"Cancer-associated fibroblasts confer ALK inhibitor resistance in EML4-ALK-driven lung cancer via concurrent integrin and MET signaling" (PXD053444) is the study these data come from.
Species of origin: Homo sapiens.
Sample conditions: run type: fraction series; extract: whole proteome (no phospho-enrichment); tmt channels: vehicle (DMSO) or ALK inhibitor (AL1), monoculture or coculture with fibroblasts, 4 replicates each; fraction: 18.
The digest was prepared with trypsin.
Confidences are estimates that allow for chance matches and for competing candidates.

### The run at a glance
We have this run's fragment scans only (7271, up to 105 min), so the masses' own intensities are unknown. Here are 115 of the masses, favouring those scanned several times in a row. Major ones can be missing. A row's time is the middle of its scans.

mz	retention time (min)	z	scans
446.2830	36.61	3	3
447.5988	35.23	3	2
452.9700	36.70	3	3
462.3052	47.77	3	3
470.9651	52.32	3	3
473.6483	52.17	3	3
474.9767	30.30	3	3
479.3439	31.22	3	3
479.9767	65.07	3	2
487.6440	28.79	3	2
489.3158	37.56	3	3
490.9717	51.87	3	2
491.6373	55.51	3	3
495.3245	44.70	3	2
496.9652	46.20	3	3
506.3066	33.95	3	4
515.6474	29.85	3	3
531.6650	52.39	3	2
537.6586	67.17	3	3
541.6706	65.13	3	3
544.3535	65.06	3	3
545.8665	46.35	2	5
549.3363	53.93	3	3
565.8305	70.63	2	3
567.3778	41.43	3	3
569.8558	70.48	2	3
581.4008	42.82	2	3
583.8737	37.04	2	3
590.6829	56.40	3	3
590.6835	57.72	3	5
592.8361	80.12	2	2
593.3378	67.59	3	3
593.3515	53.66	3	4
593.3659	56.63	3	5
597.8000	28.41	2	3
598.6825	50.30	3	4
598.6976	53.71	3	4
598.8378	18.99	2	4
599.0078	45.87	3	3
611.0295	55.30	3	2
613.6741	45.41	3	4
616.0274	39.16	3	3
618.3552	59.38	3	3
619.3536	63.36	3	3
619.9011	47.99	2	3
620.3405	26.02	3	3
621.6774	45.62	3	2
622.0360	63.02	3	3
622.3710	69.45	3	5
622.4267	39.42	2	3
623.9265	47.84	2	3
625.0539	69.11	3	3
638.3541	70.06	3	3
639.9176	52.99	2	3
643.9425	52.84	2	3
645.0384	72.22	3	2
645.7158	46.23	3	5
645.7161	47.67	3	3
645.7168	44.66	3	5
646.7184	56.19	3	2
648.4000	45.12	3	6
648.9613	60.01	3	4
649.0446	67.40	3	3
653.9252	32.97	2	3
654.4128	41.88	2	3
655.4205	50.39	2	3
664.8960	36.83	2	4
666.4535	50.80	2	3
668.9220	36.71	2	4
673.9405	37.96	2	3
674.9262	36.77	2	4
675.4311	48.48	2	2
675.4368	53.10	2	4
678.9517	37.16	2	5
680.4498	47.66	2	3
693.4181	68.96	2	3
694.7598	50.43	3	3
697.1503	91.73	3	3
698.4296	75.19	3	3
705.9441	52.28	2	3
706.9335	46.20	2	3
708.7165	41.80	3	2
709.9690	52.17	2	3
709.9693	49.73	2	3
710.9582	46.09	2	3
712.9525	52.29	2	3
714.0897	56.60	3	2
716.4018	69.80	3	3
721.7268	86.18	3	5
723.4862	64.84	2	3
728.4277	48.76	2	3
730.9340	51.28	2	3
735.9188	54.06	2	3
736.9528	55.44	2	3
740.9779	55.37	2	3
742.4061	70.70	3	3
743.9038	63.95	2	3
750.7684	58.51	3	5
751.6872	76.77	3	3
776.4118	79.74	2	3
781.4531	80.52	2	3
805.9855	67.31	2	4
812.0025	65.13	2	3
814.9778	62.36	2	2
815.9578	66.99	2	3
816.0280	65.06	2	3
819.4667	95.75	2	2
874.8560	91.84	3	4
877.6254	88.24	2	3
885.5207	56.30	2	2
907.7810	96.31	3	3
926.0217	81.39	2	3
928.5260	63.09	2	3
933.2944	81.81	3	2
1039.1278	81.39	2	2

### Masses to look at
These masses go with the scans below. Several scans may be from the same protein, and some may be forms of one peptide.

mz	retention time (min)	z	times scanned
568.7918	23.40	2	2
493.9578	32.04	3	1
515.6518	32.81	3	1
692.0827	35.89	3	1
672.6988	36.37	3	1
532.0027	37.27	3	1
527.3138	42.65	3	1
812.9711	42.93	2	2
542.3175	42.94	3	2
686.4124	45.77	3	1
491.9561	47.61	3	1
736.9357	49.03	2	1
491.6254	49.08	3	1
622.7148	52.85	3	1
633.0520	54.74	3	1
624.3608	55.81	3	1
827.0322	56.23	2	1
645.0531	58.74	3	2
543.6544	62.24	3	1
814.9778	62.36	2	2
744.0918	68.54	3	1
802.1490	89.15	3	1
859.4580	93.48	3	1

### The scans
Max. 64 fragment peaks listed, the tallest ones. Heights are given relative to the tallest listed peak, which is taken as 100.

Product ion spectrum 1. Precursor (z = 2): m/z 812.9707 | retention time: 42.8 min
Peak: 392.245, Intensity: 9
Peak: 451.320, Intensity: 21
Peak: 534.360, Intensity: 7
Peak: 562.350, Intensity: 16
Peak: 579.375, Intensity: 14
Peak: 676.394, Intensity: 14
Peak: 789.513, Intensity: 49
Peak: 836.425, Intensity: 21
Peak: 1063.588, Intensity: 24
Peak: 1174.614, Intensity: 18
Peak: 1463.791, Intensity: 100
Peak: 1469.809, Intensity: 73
Best match: (tmtpro)-SGINC(cam)PIQK(tmtpro), firm
Protein: NPC intracellular cholesterol transporter 2 (NPC2, P61916)
Explained peaks: b1 at 392.245, y1 at 451.320, a3 at 534.360, b3 at 562.350, y2 at 579.375, b4 at 676.394, y4 at 789.513, b5 at 836.425, y6 at 1063.588, b8 at 1174.614

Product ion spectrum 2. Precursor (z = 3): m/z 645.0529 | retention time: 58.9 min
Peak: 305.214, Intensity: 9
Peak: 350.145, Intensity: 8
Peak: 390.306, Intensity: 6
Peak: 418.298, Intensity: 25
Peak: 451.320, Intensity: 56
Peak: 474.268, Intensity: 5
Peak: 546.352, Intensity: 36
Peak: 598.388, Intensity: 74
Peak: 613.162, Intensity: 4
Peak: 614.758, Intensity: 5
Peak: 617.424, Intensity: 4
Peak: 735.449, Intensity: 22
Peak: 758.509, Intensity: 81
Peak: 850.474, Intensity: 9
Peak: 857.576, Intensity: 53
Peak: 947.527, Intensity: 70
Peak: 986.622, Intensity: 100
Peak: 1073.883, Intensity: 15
Best match: (tmtpro)-IQVLVEPDHFK(tmtpro), firm
Protein: Galectin-3 (LGALS3, P17931)
Explained peaks: tag ion at 305.214, internal-PDH at 350.145, a1 at 390.306, b1 at 418.298, y1 at 451.320, y5²⁺ at 474.268, b2 at 546.352, y2 at 598.388, y3 at 735.449, b4 at 758.509, y4 at 850.474, b5 at 857.576, y5 at 947.527, b6 at 986.622

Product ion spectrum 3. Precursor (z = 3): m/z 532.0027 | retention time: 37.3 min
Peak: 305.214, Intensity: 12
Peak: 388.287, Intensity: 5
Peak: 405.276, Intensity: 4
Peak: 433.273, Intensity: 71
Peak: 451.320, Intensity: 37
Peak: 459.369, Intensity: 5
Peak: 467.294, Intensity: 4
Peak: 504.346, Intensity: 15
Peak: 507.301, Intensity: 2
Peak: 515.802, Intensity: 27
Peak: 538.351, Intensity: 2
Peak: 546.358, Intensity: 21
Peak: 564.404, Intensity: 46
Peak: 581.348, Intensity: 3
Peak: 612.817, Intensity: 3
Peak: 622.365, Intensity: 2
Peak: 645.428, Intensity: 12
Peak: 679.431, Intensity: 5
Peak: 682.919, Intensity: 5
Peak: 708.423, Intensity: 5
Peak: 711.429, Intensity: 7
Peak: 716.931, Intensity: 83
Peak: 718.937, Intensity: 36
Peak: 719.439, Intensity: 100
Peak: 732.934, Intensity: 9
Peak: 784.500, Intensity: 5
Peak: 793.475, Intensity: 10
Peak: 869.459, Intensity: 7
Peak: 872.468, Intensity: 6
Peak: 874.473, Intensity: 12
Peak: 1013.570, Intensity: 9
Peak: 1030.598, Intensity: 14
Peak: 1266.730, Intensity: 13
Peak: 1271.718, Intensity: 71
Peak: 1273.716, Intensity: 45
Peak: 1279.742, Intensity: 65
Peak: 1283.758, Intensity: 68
Best match: (tmtpro)-QIVRNDIK(tmtpro), firm
Protein: Serrate RNA effector molecule homolog (SRRT, Q9BXP5)
Explained peaks: tag ion at 305.214, a1 at 405.276, b1 at 433.273, y1 at 451.320, b6²⁺ at 515.802, b2 at 546.358, y2 at 564.404, b3 at 645.428, y3 at 679.431, b4-NH3 at 784.500, y4 at 793.475, b6-NH3 at 1013.570, b6 at 1030.598

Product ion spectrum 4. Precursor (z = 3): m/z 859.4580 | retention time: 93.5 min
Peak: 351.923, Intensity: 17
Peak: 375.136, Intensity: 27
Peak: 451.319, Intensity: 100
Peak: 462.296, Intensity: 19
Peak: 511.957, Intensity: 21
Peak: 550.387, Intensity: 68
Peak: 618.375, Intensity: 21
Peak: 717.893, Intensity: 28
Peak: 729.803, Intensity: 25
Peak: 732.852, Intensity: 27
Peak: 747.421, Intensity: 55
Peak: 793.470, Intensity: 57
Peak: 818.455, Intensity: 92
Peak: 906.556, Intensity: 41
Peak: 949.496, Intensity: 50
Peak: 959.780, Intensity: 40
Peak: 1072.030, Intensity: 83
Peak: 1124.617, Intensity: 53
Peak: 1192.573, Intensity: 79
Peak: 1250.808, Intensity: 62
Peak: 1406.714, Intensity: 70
Best match: (tmtpro)-EALEAMQDLAMYINEVK(tmtpro), firm
Protein: Guanine nucleotide exchange factor VAV2 (VAV2, P52735)
Explained peaks: y1 at 451.319, y2 at 550.387, b3 at 618.375, b4 at 747.421, y4 at 793.470, b5 at 818.455, y5 at 906.556, b6 at 949.496, b8 at 1192.573

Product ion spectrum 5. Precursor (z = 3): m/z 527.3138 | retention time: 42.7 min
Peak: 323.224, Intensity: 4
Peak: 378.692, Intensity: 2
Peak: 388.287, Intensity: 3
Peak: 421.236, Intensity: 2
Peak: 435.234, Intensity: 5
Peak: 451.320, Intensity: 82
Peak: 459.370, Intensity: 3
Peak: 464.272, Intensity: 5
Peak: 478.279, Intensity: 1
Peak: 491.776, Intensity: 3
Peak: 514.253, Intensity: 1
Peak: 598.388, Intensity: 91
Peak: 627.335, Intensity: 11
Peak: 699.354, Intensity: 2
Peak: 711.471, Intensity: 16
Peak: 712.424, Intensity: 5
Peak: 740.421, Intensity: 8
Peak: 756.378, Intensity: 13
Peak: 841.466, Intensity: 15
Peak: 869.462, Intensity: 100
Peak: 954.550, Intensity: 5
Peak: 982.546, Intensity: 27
Best match: IGHRYIEIFK(tmtpro), firm
Protein: Heterogeneous nuclear ribonucleoprotein H2 (HNRNPH2, P55795) (or a close relative)
Explained peaks: b7²⁺ at 435.234, y1 at 451.320, b4 at 464.272, b8²⁺ at 491.776, internal-GHRY at 514.253, y2 at 598.388, b5 at 627.335, y3 at 711.471, a6 at 712.424, b6 at 740.421, a7 at 841.466, b7 at 869.462, a8 at 954.550, b8 at 982.546

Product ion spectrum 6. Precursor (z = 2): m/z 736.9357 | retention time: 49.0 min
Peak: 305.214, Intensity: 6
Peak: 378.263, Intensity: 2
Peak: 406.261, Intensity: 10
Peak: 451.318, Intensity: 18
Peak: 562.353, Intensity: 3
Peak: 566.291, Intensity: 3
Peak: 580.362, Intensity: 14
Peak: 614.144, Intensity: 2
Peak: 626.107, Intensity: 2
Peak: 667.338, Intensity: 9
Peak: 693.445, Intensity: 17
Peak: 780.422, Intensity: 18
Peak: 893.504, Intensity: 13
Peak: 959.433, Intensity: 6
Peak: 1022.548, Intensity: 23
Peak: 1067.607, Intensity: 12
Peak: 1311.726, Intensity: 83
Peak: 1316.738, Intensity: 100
Best match: (tmtpro)-TC(cam)TLLEK(tmtpro), firm
Protein: Aspartyl/asparaginyl beta-hydroxylase (ASPH, Q12797)
Explained peaks: tag ion at 305.214, a1 at 378.263, b1 at 406.261, y1 at 451.318, y2-H2O at 562.353, b2 at 566.291, y2 at 580.362, b3 at 667.338, y3 at 693.445, b4 at 780.422, b5 at 893.504, b6 at 1022.548, y6 at 1067.607

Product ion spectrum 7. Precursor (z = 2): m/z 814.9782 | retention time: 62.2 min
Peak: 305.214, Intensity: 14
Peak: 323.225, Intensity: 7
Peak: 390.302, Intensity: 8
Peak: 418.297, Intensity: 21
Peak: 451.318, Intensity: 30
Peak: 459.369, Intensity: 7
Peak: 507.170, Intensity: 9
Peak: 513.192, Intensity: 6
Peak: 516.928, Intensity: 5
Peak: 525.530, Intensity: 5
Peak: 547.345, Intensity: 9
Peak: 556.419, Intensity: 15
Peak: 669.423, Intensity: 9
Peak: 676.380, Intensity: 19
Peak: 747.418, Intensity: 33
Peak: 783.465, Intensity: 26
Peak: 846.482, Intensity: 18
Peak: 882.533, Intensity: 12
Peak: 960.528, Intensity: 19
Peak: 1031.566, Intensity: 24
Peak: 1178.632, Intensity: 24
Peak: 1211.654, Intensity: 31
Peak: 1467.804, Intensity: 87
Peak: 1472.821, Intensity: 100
Best match: (tmtpro)-IEEAVNAFK(tmtpro), firm
Protein: Aspartyl/asparaginyl beta-hydroxylase (ASPH, Q12797)
Explained peaks: tag ion at 305.214, a1 at 390.302, b1 at 418.297, y1 at 451.318, y3 at 669.423, b3 at 676.380, b4 at 747.418, y4 at 783.465, b5 at 846.482, y5 at 882.533, b6 at 960.528, b7 at 1031.566, b8 at 1178.632, y8 at 1211.654

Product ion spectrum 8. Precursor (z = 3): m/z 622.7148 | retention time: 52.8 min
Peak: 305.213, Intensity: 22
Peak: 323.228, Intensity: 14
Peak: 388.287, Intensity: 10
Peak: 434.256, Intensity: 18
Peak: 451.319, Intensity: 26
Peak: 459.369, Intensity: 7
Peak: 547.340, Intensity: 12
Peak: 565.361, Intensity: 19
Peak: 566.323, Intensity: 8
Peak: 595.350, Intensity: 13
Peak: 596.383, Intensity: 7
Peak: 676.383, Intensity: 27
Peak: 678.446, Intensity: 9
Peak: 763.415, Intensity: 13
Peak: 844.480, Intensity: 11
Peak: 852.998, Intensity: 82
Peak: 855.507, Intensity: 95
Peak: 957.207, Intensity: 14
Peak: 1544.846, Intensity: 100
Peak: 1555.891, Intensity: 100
Best match: (tmtpro)-ELESVGIRLNK(tmtpro), firm
Protein: Developmentally-regulated GTP-binding protein 2 (DRG2, P55039)
Explained peaks: tag ion at 305.213, b1 at 434.256, y1 at 451.319, b2 at 547.340, y2 at 565.361, b3 at 676.383, y3 at 678.446, b4 at 763.415, b5-H2O at 844.480

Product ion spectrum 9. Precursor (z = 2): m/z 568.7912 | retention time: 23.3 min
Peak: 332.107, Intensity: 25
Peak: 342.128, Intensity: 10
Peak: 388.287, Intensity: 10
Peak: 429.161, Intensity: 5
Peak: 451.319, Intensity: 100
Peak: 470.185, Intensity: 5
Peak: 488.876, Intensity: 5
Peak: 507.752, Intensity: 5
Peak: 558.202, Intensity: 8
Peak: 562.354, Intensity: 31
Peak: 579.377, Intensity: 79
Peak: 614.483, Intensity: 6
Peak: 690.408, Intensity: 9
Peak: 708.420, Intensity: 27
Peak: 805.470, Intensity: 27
Best match: TDDPEQK(tmtpro), good
Protein: Aspartyl/asparaginyl beta-hydroxylase (ASPH, Q12797)
Explained peaks: b3 at 332.107, internal-DPE at 342.128, b4 at 429.161, y1 at 451.319, internal-DPEQ at 470.185, b5 at 558.202, y2-NH3 at 562.354, y2 at 579.377, y3-H2O at 690.408, y3 at 708.420, y4 at 805.470

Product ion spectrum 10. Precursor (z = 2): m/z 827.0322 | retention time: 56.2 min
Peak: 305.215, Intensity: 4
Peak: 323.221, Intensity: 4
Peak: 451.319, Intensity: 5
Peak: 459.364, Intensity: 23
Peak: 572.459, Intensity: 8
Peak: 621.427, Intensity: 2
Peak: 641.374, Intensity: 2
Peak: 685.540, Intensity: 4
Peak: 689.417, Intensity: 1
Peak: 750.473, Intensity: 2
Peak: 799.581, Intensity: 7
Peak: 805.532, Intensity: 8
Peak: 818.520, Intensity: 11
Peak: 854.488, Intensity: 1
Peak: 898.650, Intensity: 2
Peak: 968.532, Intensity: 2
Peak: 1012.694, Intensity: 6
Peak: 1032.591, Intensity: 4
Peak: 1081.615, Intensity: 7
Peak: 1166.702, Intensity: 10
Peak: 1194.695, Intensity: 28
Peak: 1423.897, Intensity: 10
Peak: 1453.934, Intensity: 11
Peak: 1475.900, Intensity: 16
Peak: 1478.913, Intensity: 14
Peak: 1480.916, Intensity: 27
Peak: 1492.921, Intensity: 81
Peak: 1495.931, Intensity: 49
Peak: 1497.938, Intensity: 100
Best match: no confident match

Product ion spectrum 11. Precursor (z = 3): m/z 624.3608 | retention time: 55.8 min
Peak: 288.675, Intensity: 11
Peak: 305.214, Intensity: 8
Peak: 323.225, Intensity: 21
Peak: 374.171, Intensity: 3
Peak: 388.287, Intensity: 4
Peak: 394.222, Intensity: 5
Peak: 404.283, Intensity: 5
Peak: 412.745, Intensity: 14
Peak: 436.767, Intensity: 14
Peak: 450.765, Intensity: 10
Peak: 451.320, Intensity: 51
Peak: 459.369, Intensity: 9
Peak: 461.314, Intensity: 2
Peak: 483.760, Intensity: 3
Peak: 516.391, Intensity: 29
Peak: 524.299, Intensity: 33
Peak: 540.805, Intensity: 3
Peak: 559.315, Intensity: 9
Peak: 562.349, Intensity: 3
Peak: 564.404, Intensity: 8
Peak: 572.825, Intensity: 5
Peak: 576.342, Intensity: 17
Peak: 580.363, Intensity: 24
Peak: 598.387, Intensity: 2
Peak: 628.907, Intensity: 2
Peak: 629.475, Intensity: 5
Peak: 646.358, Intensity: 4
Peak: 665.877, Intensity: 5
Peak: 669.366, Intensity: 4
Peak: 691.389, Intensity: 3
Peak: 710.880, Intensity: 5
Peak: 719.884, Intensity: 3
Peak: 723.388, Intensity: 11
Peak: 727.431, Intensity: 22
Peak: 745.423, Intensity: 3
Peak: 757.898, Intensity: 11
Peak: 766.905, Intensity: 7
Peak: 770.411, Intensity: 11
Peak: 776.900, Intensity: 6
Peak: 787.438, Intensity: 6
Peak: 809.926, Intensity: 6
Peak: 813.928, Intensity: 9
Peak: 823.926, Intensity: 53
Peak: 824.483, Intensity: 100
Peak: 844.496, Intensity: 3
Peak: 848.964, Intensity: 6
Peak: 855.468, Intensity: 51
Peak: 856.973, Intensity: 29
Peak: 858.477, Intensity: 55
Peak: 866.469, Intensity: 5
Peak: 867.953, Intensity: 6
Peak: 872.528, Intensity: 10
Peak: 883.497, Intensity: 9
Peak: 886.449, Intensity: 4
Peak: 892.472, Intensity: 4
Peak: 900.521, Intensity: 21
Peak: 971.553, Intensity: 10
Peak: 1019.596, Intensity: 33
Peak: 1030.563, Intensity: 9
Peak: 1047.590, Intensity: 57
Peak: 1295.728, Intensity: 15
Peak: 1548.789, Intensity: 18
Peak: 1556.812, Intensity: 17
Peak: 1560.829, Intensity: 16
Best match: (tmtpro)-RDPNLFPFEK(tmtpro), firm
Protein: Large ribosomal subunit protein mL40 (MRPL40, Q9NQ50)
Explained peaks: b2²⁺ at 288.675, tag ion at 305.214, internal-PFE at 374.171, b4²⁺ at 394.222, y4²⁺ at 412.745, b5²⁺ at 450.765, y1 at 451.320, b1 at 461.314, b6²⁺ at 524.299, b2-NH3 at 559.315, y2-H2O at 562.349, b7²⁺ at 572.825, b2 at 576.342, y2 at 580.363, b8²⁺ at 646.358, b9²⁺ at 710.880, y3 at 727.431, b4-NH3 at 770.411, b4 at 787.438, y4 at 824.483, a5 at 872.528, b5-NH3 at 883.497, b5 at 900.521, y5 at 971.553, a6 at 1019.596, b6-NH3 at 1030.563, b6 at 1047.590, y8 at 1295.728

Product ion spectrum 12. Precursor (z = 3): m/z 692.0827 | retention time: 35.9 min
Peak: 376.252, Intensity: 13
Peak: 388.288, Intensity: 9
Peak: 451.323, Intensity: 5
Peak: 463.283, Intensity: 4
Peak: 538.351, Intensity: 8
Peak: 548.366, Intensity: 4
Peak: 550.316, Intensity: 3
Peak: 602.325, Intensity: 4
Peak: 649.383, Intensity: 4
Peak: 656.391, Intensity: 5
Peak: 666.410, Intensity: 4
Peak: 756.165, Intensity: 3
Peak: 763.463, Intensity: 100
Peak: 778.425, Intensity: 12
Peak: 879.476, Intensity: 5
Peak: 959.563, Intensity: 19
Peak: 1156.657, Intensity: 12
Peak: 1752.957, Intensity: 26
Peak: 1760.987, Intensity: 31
Best match: (tmtpro)-ASSVETK(tmtpro)PGASK(tmtpro), firm
Protein: Histone H1.1 (H1-1, Q02539)
Explained peaks: b1 at 376.252, y1 at 451.323, b2 at 463.283, y2 at 538.351, b3 at 550.316, b4 at 649.383, b7²⁺ at 656.391, y4 at 666.410, y5 at 763.463, b5 at 778.425, b6 at 879.476

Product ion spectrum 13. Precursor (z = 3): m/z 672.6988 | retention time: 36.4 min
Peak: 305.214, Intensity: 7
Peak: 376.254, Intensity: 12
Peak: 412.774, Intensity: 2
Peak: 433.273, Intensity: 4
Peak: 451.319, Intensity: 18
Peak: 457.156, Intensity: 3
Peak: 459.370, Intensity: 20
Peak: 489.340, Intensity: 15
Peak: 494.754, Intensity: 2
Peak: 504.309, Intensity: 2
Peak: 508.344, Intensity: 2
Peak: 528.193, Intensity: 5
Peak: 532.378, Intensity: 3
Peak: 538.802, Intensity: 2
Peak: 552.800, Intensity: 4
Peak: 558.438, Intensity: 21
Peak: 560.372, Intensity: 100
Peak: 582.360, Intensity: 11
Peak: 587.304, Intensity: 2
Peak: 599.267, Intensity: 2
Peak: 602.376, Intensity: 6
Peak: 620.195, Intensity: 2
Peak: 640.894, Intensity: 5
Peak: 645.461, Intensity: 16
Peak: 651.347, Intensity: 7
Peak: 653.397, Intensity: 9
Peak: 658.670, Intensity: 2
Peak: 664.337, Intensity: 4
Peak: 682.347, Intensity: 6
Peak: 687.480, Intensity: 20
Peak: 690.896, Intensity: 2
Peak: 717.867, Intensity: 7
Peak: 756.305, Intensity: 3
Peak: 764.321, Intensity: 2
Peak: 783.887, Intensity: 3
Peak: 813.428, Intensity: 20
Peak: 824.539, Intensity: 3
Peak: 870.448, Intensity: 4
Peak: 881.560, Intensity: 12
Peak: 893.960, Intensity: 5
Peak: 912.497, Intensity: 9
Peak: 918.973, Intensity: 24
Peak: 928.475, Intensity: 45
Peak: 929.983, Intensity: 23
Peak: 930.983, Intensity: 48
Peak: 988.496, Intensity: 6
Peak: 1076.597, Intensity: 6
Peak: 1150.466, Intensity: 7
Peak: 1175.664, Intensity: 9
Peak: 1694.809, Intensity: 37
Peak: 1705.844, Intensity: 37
Best match: (tmtpro)-QARC(cam)QGVVC(cam)AMK(tmtpro), firm
Protein: Cold shock domain-containing protein E1 (CSDE1, O75534)
Explained peaks: tag ion at 305.214, b1 at 433.273, y1 at 451.319, b6-NH3²⁺ at 494.754, b2 at 504.309, b7²⁺ at 552.800, y2 at 582.360, y3 at 653.397, b9²⁺ at 682.347, b10²⁺ at 717.867, y4 at 813.428, y5 at 912.497, b6-NH3 at 988.496

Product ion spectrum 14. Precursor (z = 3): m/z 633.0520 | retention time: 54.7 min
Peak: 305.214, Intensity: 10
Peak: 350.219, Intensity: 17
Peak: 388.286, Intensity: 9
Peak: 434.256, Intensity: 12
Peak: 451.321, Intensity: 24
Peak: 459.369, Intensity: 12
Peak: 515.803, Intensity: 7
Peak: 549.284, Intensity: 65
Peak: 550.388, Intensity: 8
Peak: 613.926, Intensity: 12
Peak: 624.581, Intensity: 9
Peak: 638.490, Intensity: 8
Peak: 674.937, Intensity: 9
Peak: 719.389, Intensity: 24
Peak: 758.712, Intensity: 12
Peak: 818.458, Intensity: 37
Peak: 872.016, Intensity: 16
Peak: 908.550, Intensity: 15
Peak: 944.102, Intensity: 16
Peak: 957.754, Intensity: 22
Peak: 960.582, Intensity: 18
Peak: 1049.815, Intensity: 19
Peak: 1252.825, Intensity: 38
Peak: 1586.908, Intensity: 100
Best match: (tmtpro)-EDGIVPLRYVK(tmtpro), firm
Protein: Thioredoxin-like protein 1 (TXNL1, O43396)
Explained peaks: tag ion at 305.214, b1 at 434.256, y1 at 451.321, b2 at 549.284, y2 at 550.388, y9²⁺ at 674.937, b4 at 719.389, b5 at 818.458

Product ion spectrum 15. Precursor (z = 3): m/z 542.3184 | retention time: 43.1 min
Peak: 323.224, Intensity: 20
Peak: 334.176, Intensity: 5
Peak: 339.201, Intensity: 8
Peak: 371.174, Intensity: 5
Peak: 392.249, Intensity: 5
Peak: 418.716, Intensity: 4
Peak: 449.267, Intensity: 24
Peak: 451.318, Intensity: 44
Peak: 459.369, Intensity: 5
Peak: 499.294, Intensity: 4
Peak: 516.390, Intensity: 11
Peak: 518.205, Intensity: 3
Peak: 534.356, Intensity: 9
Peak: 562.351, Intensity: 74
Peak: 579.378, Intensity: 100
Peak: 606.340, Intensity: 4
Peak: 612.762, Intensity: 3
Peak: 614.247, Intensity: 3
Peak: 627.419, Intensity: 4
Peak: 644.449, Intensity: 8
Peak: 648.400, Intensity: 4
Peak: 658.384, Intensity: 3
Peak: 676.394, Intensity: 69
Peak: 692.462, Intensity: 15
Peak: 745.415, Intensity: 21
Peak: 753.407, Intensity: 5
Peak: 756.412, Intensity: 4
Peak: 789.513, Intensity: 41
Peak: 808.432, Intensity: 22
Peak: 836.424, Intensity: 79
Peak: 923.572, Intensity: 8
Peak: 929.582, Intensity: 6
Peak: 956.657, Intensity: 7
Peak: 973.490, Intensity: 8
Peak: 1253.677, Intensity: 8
The same neutral mass as scan 1, at another charge and at about the same time. Shared peaks include scan 1's b1, b3, b4, b5, y1, y2 and y4.
Best match: (tmtpro)-SGINC(cam)PIQK(tmtpro), firm
Protein: NPC intracellular cholesterol transporter 2 (NPC2, P61916)
Explained peaks: internal-PIQ at 339.201, internal-C(cam)PI at 371.174, b1 at 392.249, b2 at 449.267, y1 at 451.318, a3 at 534.356, b3 at 562.351, y2 at 579.378, a4 at 648.400, b4-H2O at 658.384, b4 at 676.394, y3 at 692.462, y4 at 789.513, a5 at 808.432, b5 at 836.424

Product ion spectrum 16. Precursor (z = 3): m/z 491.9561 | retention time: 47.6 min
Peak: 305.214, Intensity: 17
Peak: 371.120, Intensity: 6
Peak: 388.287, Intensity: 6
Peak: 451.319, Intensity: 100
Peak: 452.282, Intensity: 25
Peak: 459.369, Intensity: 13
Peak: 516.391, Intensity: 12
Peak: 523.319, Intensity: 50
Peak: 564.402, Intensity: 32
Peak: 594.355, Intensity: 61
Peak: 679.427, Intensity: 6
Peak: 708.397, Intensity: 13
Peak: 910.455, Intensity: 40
Best match: (tmtpro)-FAANSDLK(tmtpro), firm
Protein: ADP-dependent glucokinase (ADPGK, Q9BRR6)
Explained peaks: tag ion at 305.214, y1 at 451.319, b1 at 452.282, b2 at 523.319, y2 at 564.402, b3 at 594.355, y3 at 679.427, b4 at 708.397, b6 at 910.455

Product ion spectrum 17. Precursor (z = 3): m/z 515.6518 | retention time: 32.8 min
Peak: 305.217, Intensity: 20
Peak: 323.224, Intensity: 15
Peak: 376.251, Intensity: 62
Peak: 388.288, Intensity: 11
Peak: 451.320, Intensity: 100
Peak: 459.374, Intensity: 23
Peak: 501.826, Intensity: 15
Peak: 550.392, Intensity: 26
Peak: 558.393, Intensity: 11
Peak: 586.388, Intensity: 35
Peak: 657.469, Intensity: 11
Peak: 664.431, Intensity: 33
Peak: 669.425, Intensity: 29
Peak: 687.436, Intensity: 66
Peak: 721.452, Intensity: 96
Best match: (tmtpro)-APITHGNVK(tmtpro), firm
Protein: Inactive tyrosine-protein kinase PEAK1 (PEAK1, Q9H792)
Explained peaks: tag ion at 305.217, b1 at 376.251, y1 at 451.320, y2 at 550.392, a3 at 558.393, b3 at 586.388, y3 at 664.431, b4-H2O at 669.425, b4 at 687.436, y4 at 721.452

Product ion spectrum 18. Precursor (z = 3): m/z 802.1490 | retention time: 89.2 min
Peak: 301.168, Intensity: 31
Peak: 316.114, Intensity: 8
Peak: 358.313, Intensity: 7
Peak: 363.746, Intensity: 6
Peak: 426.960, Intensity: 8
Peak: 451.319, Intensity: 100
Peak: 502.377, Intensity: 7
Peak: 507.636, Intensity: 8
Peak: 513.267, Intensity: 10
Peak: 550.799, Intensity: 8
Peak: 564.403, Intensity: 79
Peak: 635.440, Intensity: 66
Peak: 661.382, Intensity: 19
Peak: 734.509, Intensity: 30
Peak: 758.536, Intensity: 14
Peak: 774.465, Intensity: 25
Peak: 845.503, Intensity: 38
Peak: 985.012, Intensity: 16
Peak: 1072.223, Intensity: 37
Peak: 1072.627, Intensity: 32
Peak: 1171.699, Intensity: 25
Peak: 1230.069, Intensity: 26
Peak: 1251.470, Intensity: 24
Best match: (tmtpro)-DVAAIAGGLVDAEALVALK(tmtpro), firm
Protein: NADH-ubiquinone oxidoreductase 75 kDa subunit, mitochondrial (NDUFS1, P28331)
Explained peaks: internal-DAE at 316.114, y1 at 451.319, y2 at 564.403, y3 at 635.440, b4 at 661.382, y4 at 734.509, b5 at 774.465, b6 at 845.503, b9 at 1072.627, b10 at 1171.699

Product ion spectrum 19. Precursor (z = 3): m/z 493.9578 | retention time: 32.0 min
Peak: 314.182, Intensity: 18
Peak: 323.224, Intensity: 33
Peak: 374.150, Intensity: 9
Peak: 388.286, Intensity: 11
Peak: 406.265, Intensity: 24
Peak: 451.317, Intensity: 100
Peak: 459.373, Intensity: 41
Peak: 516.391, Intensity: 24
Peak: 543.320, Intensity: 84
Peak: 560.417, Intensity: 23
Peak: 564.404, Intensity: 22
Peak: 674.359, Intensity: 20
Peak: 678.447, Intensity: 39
Best match: (tmtpro)-THMQNIK(tmtpro), good
Protein: Septin-9 (SEPTIN9, Q9UHD8)
Explained peaks: internal-MQN at 374.150, b1 at 406.265, y1 at 451.317, b2 at 543.320, y2 at 564.404, b3 at 674.359, y3 at 678.447

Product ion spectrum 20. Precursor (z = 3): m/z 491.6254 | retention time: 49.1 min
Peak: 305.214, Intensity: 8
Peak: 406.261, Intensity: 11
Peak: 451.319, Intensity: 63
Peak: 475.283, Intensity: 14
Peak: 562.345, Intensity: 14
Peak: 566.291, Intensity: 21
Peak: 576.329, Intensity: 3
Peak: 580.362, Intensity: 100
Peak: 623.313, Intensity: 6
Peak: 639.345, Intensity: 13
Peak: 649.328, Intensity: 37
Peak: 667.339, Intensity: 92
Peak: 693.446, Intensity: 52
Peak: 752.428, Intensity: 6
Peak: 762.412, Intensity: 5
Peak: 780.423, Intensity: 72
The same neutral mass as scan 6, at another charge and at about the same time. Shared peaks include that scan's b1, b2, b3, b4, y1, y2 and y3.
Best match: (tmtpro)-TC(cam)TLLEK(tmtpro), firm
Protein: Aspartyl/asparaginyl beta-hydroxylase (ASPH, Q12797)
Explained peaks: tag ion at 305.214, b1 at 406.261, y1 at 451.319, y2-H2O at 562.345, b2 at 566.291, y2 at 580.362, a3 at 639.345, b3-H2O at 649.328, b3 at 667.339, y3 at 693.446, a4 at 752.428, b4-H2O at 762.412, b4 at 780.423

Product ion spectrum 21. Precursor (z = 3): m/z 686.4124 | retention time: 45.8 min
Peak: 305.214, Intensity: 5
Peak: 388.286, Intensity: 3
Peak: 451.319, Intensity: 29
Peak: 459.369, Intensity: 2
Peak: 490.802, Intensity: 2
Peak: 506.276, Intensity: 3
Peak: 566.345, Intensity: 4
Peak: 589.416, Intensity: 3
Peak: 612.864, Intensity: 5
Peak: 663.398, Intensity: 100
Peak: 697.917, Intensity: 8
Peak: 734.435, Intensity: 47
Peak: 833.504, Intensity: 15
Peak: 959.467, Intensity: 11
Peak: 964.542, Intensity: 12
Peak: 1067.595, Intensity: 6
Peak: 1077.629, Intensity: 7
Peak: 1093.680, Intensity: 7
Best match: (tmtpro)-K(tmtpro)NEIMVAPDK(tmtpro), firm
Protein: Dynein light chain roadblock-type 1 (DYNLRB1, Q9NP97)
Explained peaks: tag ion at 305.214, y1 at 451.319, b3²⁺ at 490.802, y2 at 566.345, b5²⁺ at 612.864, y3 at 663.398, b7²⁺ at 697.917, y4 at 734.435, y5 at 833.504, y6 at 964.542, y7 at 1077.629, b4 at 1093.680

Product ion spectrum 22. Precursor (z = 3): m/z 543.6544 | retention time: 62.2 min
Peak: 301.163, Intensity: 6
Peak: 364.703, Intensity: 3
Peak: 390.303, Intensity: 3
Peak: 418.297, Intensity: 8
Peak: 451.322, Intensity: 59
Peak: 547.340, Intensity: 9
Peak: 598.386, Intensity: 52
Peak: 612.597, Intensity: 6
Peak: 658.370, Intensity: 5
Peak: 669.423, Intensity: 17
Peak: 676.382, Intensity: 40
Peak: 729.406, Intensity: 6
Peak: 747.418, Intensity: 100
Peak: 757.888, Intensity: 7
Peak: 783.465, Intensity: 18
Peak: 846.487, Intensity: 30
Same neutral mass as scan 7, at another charge and at about the same time. The peaks in common include that scan's b1, b3, b4, b5, y1, y3 and y4.
Best match: (tmtpro)-IEEAVNAFK(tmtpro), firm
Protein: Aspartyl/asparaginyl beta-hydroxylase (ASPH, Q12797)
Explained peaks: a1 at 390.303, b1 at 418.297, y1 at 451.322, b2 at 547.340, y2 at 598.386, b3-H2O at 658.370, y3 at 669.423, b3 at 676.382, b4-H2O at 729.406, b4 at 747.418, y4 at 783.465, b5 at 846.487

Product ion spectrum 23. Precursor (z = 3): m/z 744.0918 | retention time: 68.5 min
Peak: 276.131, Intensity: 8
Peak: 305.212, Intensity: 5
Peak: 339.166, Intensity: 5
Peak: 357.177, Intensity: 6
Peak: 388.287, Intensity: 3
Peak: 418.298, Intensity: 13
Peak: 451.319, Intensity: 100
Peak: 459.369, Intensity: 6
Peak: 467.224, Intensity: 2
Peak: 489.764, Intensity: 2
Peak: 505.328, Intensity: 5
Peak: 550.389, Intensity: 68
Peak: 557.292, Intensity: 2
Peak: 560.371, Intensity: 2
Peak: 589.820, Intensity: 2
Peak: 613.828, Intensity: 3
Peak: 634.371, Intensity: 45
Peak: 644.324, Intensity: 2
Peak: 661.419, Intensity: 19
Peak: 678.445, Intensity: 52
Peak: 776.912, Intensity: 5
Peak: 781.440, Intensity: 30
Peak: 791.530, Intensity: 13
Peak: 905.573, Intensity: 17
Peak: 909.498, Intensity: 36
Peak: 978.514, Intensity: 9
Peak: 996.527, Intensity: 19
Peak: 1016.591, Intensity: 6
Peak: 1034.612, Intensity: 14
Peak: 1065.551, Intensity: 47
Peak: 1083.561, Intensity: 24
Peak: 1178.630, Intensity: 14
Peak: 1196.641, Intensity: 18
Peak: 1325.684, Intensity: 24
Best match: (tmtpro)-ISEFQSSIENLQVK(tmtpro), firm
Protein: Guanine nucleotide exchange factor VAV2 (VAV2, P52735)
Explained peaks: internal-FQ at 276.131, tag ion at 305.212, internal-IEN-H2O at 339.166, internal-IEN at 357.177, b1 at 418.298, y1 at 451.319, b2 at 505.328, y2 at 550.389, b3 at 634.371, y3-NH3 at 661.419, y3 at 678.445, b4 at 781.440, y4 at 791.530, y5 at 905.573, b5 at 909.498, b6-H2O at 978.514, b6 at 996.527, y6 at 1034.612, b7-H2O at 1065.551, b7 at 1083.561, b8-H2O at 1178.630, b8 at 1196.641, b9 at 1325.684

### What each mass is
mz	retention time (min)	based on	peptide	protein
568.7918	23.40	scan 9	TDDPEQK(tmtpro)	ASPH
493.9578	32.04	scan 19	(tmtpro)-THMQNIK(tmtpro)	SEPTIN9
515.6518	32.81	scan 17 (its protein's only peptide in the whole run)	(tmtpro)-APITHGNVK(tmtpro)	PEAK1 (rests on one peptide)
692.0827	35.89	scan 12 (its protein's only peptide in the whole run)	(tmtpro)-ASSVETK(tmtpro)PGASK(tmtpro)	H1-1 (rests on one peptide)
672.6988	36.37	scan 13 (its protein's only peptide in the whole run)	(tmtpro)-QARC(cam)QGVVC(cam)AMK(tmtpro)	CSDE1 (rests on one peptide)
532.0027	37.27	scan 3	(tmtpro)-QIVRNDIK(tmtpro)	SRRT
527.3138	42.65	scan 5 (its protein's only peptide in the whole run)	IGHRYIEIFK(tmtpro)	HNRNPH2 (or a close relative) (rests on one peptide)
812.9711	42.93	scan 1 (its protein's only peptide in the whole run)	(tmtpro)-SGINC(cam)PIQK(tmtpro)	NPC2 (rests on one peptide)
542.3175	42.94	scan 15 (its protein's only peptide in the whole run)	(tmtpro)-SGINC(cam)PIQK(tmtpro)	NPC2 (rests on one peptide)
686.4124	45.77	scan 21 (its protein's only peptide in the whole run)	(tmtpro)-K(tmtpro)NEIMVAPDK(tmtpro)	DYNLRB1 (rests on one peptide)
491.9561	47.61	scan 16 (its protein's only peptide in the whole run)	(tmtpro)-FAANSDLK(tmtpro)	ADPGK (rests on one peptide)
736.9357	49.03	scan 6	(tmtpro)-TC(cam)TLLEK(tmtpro)	ASPH
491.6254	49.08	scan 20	(tmtpro)-TC(cam)TLLEK(tmtpro)	ASPH
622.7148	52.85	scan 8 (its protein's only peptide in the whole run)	(tmtpro)-ELESVGIRLNK(tmtpro)	DRG2 (rests on one peptide)
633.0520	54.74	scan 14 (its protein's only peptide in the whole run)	(tmtpro)-EDGIVPLRYVK(tmtpro)	TXNL1 (rests on one peptide)
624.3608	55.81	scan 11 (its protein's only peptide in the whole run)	(tmtpro)-RDPNLFPFEK(tmtpro)	MRPL40 (rests on one peptide)
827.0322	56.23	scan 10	no label	-
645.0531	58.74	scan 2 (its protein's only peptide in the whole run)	(tmtpro)-IQVLVEPDHFK(tmtpro)	LGALS3 (rests on one peptide)
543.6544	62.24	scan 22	(tmtpro)-IEEAVNAFK(tmtpro)	ASPH
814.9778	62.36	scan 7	(tmtpro)-IEEAVNAFK(tmtpro)	ASPH
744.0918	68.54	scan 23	(tmtpro)-ISEFQSSIENLQVK(tmtpro)	VAV2
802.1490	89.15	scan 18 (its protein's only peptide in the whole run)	(tmtpro)-DVAAIAGGLVDAEALVALK(tmtpro)	NDUFS1 (rests on one peptide)
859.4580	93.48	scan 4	(tmtpro)-EALEAMQDLAMYINEVK(tmtpro)	VAV2

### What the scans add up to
- Scans 4 and 23: 2 peptides of Guanine nucleotide exchange factor VAV2 (VAV2, P52735). These scans cover residues 361-377 and 386-399 of its 878 residues.
- Scans 6, 7, 9, 20 and 22: 3 peptides of Aspartyl/asparaginyl beta-hydroxylase (ASPH, Q12797). These scans cover residues 317-323, 357-365 and 647-653 of its 758 residues.